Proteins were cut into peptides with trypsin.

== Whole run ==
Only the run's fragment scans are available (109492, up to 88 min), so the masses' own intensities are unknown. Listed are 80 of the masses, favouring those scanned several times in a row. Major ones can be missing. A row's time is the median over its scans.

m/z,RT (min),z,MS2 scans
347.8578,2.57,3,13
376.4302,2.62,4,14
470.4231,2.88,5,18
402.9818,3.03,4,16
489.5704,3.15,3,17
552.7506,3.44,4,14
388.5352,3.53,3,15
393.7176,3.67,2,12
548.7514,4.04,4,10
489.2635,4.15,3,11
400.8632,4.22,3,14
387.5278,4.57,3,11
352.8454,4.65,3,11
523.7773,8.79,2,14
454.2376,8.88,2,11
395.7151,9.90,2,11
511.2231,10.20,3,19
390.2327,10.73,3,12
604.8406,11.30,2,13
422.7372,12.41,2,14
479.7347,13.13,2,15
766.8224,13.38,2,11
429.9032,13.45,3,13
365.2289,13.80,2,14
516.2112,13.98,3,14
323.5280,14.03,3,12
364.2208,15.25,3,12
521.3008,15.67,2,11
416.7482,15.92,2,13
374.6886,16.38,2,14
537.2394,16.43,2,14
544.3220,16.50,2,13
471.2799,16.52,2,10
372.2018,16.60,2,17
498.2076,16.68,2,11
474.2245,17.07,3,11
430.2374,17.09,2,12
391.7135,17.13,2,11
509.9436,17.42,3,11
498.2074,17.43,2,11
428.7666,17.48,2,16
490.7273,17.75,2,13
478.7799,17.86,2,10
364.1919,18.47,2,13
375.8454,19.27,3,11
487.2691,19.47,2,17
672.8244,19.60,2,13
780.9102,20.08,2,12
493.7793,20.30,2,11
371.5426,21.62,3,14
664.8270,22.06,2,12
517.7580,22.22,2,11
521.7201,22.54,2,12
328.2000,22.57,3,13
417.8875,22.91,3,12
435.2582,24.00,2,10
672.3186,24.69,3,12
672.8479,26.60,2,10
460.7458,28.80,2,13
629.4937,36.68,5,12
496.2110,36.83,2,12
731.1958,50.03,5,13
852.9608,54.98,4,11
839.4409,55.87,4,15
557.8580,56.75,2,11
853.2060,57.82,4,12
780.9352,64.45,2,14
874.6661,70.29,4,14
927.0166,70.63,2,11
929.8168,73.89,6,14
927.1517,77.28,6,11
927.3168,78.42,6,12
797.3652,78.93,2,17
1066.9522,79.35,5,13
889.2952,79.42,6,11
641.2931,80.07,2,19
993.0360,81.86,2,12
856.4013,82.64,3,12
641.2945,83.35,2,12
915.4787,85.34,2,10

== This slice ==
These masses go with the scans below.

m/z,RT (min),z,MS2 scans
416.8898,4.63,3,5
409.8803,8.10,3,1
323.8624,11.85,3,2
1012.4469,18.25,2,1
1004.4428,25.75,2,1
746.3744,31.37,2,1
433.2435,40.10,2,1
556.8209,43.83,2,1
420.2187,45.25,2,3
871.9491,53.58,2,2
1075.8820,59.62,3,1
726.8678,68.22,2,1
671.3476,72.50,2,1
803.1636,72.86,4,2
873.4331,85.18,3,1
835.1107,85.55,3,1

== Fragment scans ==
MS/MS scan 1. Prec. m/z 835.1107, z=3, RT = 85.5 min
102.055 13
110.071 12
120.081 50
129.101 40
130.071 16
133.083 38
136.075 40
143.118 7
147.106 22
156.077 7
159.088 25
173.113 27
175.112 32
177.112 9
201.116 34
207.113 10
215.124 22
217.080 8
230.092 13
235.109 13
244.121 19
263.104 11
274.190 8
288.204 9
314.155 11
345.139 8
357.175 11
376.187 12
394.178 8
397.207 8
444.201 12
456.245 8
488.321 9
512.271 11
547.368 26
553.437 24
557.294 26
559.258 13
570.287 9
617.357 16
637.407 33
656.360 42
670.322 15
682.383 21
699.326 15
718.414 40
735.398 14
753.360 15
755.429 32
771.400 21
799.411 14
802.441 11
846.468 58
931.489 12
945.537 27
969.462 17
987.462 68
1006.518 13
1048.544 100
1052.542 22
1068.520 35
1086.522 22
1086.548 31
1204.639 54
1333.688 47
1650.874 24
Interpretation: VTDGALVVVDTVEGVCVQTETVLR at M+1 (confidence 99%)
What each peak is: 102.055 imm E, 288.204 y2, 345.139 internal TDGA, 357.175 internal DGAL, 444.201 b5, 488.321 y4, 557.294 b6, 617.357 y5, 656.360 b7, 718.414 y6, 755.429 b8, 846.468 y7, 945.537 y8, 1048.544 y9, 1204.639 y11, 1333.688 y12

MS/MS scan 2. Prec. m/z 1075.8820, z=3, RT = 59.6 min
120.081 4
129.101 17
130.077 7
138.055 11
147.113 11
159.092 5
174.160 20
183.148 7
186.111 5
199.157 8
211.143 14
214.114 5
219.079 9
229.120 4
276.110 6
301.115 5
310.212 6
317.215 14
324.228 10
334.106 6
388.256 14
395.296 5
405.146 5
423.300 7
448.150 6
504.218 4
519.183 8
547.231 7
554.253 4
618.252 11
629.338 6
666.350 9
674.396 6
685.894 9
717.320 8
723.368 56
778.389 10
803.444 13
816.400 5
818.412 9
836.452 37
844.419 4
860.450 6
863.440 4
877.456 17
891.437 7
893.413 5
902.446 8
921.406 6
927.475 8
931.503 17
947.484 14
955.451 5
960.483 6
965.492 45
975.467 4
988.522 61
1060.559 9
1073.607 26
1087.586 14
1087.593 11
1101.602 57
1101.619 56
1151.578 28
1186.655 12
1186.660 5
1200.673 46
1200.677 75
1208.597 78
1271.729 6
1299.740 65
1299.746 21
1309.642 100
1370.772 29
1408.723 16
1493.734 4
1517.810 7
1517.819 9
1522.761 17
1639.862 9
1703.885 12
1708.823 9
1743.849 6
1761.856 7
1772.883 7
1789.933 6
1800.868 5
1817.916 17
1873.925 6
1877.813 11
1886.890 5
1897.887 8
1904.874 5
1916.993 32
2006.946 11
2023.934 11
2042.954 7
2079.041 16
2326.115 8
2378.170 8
Interpretation: LPLVGGHEGAGIVVAM(ox)GENVTGWEIGDYAGIK (confidence 99%)
What each peak is: 129.101 y1-H2O, 147.113 y1, 159.092 imm W, 183.148 a2, 211.143 b2, 219.079 internal AM(ox), 301.115 internal GEN, 310.212 internal PLV, 317.215 y3, 324.228 b3, 334.106 internal M(ox)GE, 388.256 y4, 405.146 internal AM(ox)GE, 423.300 b4, 448.150 internal M(ox)GEN, 666.350 y6, 674.396 b7, 685.894 b15++, 723.368 y7, 803.444 b8, 836.452 y8, 860.450 b9, 931.503 b10, 947.484 y9-H2O, 955.451 y18-NH3++, 965.492 y9, 988.522 b11, 1073.607 a12, 1101.602 b12, 1151.578 y10, 1200.673 b13, 1208.597 y11, 1299.740 b14, 1309.642 y12, 1370.772 b15, 1408.723 y13, 1517.810 b16, 1522.761 y14, 1703.885 b18, 1708.823 y16, 1789.933 a19, 1800.868 b19-NH3, 1817.916 b19, 1916.993 b20

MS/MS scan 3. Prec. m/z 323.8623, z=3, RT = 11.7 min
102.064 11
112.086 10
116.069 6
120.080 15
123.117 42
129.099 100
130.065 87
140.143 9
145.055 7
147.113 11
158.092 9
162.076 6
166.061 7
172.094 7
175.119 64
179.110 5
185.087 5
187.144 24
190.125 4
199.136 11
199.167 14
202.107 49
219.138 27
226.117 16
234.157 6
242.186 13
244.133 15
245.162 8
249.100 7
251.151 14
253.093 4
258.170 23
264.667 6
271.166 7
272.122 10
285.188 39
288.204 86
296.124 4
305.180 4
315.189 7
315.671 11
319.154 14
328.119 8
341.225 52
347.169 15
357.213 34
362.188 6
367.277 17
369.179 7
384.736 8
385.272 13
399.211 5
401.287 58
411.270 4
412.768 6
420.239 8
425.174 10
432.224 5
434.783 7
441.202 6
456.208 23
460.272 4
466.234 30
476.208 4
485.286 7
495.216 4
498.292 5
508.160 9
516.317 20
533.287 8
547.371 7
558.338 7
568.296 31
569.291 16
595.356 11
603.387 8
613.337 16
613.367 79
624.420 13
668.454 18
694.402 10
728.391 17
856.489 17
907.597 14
Interpretation: LKDPDLLR (confidence 99%)
What each peak is: 112.086 imm R-NH3, 158.092 y1-NH3, 175.119 y1, 179.110 b3++, 242.186 b2, 288.204 y2, 357.213 b3, 401.287 y3, 420.239 y7-NH3++, 441.202 internal DPDL, 456.208 internal KDPD, 516.317 y4, 569.291 b5, 595.356 y5-H2O, 613.367 y5, 728.391 y6, 856.489 y7

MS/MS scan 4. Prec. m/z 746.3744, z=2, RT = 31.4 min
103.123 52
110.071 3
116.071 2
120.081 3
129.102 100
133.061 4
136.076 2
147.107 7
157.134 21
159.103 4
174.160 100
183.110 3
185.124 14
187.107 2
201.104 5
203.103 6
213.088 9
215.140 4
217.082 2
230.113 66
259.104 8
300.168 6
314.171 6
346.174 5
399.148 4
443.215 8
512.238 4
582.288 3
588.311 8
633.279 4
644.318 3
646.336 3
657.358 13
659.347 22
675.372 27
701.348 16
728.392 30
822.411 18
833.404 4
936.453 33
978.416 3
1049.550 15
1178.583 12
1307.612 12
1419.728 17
Interpretation: AIEELNYAEINGR (confidence 99%)
What each peak is: 136.076 imm Y, 157.134 a2, 314.171 b3, 443.215 b4, 588.311 y5, 659.347 y6, 822.411 y7, 833.404 b7, 936.453 y8, 1178.583 y10, 1307.612 y11

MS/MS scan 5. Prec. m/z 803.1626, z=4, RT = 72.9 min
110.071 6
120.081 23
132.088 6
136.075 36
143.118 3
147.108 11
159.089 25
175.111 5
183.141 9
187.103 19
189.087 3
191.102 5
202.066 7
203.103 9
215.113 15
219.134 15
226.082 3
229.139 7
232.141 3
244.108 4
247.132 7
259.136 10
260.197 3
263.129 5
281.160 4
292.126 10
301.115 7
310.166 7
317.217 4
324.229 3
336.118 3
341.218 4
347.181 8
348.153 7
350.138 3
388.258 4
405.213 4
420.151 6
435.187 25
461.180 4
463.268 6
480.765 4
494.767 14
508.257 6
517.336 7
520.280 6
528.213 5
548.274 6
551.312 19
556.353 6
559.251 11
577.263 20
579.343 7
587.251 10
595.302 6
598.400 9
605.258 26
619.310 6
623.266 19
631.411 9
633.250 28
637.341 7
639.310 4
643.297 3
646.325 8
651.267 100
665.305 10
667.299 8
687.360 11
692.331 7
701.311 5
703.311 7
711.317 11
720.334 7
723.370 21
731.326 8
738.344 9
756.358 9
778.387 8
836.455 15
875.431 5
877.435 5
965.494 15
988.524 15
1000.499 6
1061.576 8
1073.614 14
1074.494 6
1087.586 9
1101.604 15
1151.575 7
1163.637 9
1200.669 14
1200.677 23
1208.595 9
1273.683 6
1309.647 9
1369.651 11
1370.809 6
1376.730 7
Against scan 2, the neutral mass is about 16.00 Da lighter. Recurring here: scan 2's y3, y4, y7, y8, y9, y10, y11 and y12.
Interpretation: LPLVGGHEGAGIVVAMGENVTGWEIGDYAGIK (confidence 90%)
What each peak is: 110.071 imm H, 136.075 imm Y, 159.089 imm W, 260.197 y2, 301.115 internal GEN, 317.217 y3, 324.229 b3, 336.118 internal GDY, 341.218 internal AGIV, 350.138 internal DYA, 388.258 y4, 405.213 internal YAGI, 494.767 b11++, 646.325 y12-H2O++, 723.370 y7, 836.455 y8, 965.494 y9, 988.524 b11, 1000.499 y30+++, 1073.614 a12, 1101.604 b12, 1151.575 y10, 1200.677 b13, 1208.595 y11, 1309.647 y12

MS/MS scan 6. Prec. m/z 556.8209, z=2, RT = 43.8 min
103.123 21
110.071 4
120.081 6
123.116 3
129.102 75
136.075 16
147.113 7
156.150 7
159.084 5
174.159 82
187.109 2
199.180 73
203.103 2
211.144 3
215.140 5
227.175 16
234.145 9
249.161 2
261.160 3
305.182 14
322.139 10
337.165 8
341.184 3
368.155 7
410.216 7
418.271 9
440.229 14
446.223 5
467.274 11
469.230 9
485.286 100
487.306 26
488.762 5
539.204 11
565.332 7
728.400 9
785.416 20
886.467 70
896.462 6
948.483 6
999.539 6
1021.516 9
Interpretation: LITGYFLASK (confidence 99%)
What each peak is: 120.081 imm F, 129.102 y1-H2O, 136.075 imm Y, 147.113 y1, 199.180 a2, 227.175 b2, 234.145 y2, 305.182 y3, 322.139 internal TGY, 418.271 y4, 565.332 y5, 728.400 y6, 785.416 y7, 886.467 y8, 999.539 y9

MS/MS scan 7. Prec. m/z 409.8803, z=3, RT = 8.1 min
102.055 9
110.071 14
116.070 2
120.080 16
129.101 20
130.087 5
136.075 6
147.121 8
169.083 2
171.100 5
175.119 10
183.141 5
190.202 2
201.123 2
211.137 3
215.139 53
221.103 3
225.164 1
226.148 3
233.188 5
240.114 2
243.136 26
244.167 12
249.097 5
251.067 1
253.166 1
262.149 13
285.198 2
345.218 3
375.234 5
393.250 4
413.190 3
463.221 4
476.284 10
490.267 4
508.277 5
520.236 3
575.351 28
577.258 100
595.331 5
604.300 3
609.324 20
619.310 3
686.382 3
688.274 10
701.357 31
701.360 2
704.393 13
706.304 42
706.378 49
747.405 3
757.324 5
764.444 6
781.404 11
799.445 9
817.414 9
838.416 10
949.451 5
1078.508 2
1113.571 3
Interpretation: LFQHPNDSLR at M+1 (confidence 90%)
What each peak is: 110.071 imm H, 120.080 imm F, 175.119 y1, 375.234 y3, 490.267 y4, 604.300 y5, 701.357 y6, 838.416 y7, 949.451 y8-NH3

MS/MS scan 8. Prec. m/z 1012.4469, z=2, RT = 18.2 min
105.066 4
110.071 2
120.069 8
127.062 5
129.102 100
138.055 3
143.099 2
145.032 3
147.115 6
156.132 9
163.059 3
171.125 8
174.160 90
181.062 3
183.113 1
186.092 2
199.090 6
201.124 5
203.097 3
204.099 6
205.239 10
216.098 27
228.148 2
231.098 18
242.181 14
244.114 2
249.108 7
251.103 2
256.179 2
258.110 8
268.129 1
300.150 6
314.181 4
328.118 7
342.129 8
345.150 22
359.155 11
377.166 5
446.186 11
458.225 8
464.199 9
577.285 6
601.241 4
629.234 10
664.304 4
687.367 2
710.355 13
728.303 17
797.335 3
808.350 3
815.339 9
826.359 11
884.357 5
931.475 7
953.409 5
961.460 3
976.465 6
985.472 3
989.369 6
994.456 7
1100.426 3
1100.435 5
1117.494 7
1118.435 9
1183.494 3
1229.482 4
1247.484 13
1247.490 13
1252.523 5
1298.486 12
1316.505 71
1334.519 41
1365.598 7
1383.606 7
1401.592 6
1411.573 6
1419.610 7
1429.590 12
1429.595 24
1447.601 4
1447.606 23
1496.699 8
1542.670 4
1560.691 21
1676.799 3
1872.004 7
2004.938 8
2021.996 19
Interpretation: NTM(ox)EHVSSSEESIISQET (confidence 98%)
What each peak is: 110.071 imm H, 216.098 b2, 231.098 y2-H2O, 249.108 y2, 359.155 y3-H2O, 377.166 y3, 446.186 y4-H2O, 458.225 internal ISQE, 464.199 y4, 577.285 y5, 601.241 a5, 629.234 b5, 664.304 b6-CH4SO, 728.303 b6, 815.339 b7, 884.357 b8-H2O, 1100.435 b10-H2O, 1118.435 b10, 1183.494 b11-CH4SO, 1229.482 b11-H2O, 1247.484 b11, 1316.505 b12-H2O, 1334.519 b12, 1383.606 b13-CH4SO, 1419.610 a13, 1429.590 b13-H2O, 1447.601 b13, 1542.670 b14-H2O, 1560.691 b14

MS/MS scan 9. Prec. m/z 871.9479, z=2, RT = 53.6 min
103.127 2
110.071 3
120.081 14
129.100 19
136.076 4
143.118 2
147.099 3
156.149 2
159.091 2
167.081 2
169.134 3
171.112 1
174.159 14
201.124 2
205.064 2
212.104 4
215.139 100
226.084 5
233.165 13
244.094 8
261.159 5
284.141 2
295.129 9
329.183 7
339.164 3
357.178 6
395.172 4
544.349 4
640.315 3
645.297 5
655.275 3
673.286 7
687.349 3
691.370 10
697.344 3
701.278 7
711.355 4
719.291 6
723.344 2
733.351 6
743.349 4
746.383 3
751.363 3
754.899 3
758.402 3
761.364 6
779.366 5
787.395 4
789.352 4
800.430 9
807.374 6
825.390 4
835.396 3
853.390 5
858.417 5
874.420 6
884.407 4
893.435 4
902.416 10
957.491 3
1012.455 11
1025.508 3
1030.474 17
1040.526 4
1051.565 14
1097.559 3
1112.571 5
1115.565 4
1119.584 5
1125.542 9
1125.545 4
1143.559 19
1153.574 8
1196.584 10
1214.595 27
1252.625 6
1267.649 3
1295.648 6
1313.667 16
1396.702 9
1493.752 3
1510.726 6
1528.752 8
Interpretation: ENLFFNHQLAVTNPV (confidence 99%)
What each peak is: 110.071 imm H, 120.081 imm F, 143.118 internal AV-CO, 171.112 internal AV, 201.124 internal VT, 212.104 internal NP, 215.139 y2, 226.084 b2-H2O, 233.165 internal LF-CO, 244.094 b2, 261.159 internal LF, 329.183 y3, 339.164 b3-H2O, 357.178 b3, 874.420 a7, 884.407 b7-H2O, 902.416 b7, 1012.455 b8-H2O, 1030.474 b8, 1115.565 a9, 1125.545 b9-H2O, 1143.559 b9, 1196.584 b10-H2O, 1214.595 b10, 1295.648 b11-H2O, 1313.667 b11, 1396.702 b12-H2O, 1528.752 b13

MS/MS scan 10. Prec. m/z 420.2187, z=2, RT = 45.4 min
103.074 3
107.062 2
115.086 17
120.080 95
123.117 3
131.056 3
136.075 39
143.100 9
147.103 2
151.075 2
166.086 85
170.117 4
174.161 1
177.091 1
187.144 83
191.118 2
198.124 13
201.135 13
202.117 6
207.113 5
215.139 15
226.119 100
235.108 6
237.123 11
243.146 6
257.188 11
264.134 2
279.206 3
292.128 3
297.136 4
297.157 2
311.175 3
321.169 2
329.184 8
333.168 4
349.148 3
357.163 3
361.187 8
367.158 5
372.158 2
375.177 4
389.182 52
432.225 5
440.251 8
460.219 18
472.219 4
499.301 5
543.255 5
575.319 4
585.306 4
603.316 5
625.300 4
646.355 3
Interpretation: TLPQYAF (confidence 85%)
What each peak is: 120.080 imm F, 136.075 imm Y, 166.086 y1, 187.144 a2, 198.124 internal PQ-CO, 207.113 internal YA-CO, 215.139 b2, 226.119 internal PQ, 235.108 internal YA, 237.123 y2, 264.134 internal QY-CO, 292.128 internal QY, 389.182 internal PQY, 440.251 b4, 460.219 internal PQYA, 575.319 a5, 585.306 b5-H2O, 603.316 b5, 625.300 y5

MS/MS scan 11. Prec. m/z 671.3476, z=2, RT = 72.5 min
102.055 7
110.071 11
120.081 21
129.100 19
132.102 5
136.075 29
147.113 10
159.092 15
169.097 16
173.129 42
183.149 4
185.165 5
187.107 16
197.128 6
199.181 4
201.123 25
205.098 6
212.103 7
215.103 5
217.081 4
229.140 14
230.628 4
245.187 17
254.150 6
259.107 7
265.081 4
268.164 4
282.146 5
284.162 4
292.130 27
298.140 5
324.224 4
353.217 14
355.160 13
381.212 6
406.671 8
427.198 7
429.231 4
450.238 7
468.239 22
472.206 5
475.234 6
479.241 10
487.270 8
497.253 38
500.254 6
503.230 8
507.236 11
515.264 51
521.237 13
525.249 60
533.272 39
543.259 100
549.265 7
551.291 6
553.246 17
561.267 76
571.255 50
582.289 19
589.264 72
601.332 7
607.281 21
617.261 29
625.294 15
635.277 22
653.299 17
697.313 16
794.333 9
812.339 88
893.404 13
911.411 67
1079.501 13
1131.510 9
Interpretation: NPEQLDDVVSIL (confidence 99%)
What each peak is: 102.055 imm E, 132.102 y1, 212.103 b2, 245.187 y2, 582.289 b5, 697.313 b6, 794.333 b7-H2O, 812.339 b7, 893.404 b8-H2O, 911.411 b8, 1079.501 b10-H2O

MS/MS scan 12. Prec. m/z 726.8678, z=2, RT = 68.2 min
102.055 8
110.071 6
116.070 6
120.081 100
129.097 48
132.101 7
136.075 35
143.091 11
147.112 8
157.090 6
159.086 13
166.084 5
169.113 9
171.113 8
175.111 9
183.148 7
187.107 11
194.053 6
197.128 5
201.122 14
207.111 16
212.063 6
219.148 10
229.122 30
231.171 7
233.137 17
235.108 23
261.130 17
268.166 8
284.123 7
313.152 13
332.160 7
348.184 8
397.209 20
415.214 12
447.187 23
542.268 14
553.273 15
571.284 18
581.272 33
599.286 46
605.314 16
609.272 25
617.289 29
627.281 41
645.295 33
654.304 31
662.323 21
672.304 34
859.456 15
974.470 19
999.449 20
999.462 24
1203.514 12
Interpretation: unassigned

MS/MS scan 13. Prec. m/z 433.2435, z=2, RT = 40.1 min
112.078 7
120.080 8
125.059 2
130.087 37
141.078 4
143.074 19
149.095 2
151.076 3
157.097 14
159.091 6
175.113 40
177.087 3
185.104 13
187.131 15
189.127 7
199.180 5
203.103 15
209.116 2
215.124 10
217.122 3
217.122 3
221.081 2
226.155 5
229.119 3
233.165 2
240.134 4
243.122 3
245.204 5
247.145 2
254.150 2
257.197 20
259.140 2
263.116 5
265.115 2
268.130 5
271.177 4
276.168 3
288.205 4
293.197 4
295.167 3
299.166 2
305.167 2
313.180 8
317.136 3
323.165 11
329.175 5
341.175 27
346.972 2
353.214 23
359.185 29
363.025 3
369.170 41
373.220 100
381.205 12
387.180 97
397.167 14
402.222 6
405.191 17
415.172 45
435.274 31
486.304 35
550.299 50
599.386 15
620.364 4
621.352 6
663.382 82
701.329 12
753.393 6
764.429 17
Interpretation: TTLDFLR (confidence 98%)
What each peak is: 120.080 imm F, 203.103 b2, 271.177 y2-NH3, 288.205 y2, 435.274 y3, 550.299 y4, 663.382 y5, 764.429 y6

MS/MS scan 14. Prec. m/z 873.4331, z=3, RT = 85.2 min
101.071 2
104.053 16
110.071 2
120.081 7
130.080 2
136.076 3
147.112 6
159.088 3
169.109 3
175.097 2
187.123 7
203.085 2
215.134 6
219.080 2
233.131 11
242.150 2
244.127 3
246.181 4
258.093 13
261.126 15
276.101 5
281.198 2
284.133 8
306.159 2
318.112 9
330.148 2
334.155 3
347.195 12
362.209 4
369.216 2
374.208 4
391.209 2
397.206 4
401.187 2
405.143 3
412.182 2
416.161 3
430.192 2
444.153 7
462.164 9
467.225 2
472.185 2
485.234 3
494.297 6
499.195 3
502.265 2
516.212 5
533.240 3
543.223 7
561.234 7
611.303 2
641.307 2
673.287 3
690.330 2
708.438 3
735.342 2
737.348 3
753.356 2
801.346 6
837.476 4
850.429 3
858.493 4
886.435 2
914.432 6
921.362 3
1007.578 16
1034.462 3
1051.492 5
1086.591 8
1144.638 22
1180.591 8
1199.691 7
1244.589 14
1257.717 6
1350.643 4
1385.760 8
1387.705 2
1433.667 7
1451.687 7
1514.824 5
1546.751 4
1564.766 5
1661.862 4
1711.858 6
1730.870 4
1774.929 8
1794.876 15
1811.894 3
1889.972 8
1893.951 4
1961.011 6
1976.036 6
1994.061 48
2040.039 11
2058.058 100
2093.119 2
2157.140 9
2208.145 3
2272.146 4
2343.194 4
Interpretation: GSMADVPADLM(ox)EQIHGLETLFTVK (confidence 99%)
What each peak is: 101.071 imm Q, 104.053 imm M, 110.071 imm H, 120.081 imm F, 147.112 y1, 203.085 internal MA, 219.080 internal SM, 233.131 internal LM(ox)-CO, 242.150 internal QI, 246.181 y2, 258.093 b3-H2O, 261.126 internal LM(ox), 276.101 b3, 318.112 internal MAD, 362.209 internal TLF, 397.206 internal PADL, 405.143 internal M(ox)EQ, 444.153 b5-H2O, 462.164 b5, 494.297 y4, 533.240 a6, 543.223 b6-H2O, 561.234 b6, 673.287 internal PADLM(ox)E, 708.438 y6, 837.476 y7, 1007.578 y9, 1144.638 y10, 1257.717 y11, 1514.824 y13, 1661.862 y14, 1774.929 y15, 1889.972 y16, 1961.011 y17, 1994.061 y18-CH4SO, 2040.039 y18-H2O, 2058.058 y18, 2093.119 y19-CH4SO, 2157.140 y19, 2208.145 y20-CH4SO, 2272.146 y20, 2343.194 y21

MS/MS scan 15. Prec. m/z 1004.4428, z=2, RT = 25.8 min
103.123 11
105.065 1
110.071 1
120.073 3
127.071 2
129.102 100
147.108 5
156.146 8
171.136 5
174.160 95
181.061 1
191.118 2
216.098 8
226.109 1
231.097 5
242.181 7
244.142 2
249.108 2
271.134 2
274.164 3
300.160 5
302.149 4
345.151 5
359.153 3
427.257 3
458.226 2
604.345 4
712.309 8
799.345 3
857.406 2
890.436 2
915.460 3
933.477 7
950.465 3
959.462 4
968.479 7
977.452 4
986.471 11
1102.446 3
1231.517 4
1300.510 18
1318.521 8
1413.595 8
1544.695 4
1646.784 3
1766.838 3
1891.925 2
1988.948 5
Against scan 8, the neutral mass is about 16.01 Da lighter. The peaks in common include that scan's b2 and y2. Moved by the same mass: scan 8's b6 to 712.309, b7 to 799.345, b10 to 1102.446, b12 to 1318.521, b14 to 1544.695.
Interpretation: NTMEHVSSSEESIISQET (confidence 90%)
What each peak is: 110.071 imm H, 216.098 b2, 231.097 y2-H2O, 249.108 y2, 359.153 y3-H2O, 712.309 b6, 799.345 b7, 1102.446 b10, 1300.510 b12-H2O, 1318.521 b12, 1413.595 b13-H2O, 1544.695 b14

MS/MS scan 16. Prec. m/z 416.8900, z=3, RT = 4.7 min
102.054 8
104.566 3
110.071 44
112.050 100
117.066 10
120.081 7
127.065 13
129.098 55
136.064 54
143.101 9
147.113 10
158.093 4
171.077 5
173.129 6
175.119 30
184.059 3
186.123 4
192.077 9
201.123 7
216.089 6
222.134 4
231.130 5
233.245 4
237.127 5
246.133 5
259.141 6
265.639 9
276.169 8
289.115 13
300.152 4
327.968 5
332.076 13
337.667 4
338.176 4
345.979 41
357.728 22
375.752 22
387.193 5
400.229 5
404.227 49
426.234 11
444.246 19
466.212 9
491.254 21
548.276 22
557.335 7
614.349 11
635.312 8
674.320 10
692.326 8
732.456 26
Interpretation: KVESLGSGSGATR (confidence 99%)
What each peak is: 102.054 imm E, 158.093 y1-NH3, 175.119 y1, 237.127 y5-H2O++, 246.133 y5++, 259.141 y2-NH3, 265.639 y6-H2O++, 276.169 y2, 289.115 internal GSGS, 337.667 y8-H2O++, 387.193 y4-NH3, 404.227 y4, 426.234 b4-H2O, 444.246 b4, 491.254 y5, 548.276 y6, 557.335 b5, 614.349 b6, 635.312 y7, 674.320 y8-H2O, 692.326 y8

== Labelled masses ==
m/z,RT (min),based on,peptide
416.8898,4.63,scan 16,KVESLGSGSGATR
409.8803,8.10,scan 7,LFQHPNDSLR at M+1
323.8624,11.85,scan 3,LKDPDLLR
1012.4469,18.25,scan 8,NTM(ox)EHVSSSEESIISQET
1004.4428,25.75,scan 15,NTMEHVSSSEESIISQET
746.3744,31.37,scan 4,AIEELNYAEINGR
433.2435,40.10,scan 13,TTLDFLR
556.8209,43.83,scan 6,LITGYFLASK
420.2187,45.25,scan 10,TLPQYAF
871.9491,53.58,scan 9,ENLFFNHQLAVTNPV
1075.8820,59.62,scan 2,LPLVGGHEGAGIVVAM(ox)GENVTGWEIGDYAGIK
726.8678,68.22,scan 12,unknown
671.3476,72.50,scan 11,NPEQLDDVVSIL
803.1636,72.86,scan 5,LPLVGGHEGAGIVVAMGENVTGWEIGDYAGIK
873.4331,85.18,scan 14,GSMADVPADLM(ox)EQIHGLETLFTVK
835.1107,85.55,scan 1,VTDGALVVVDTVEGVCVQTETVLR at M+1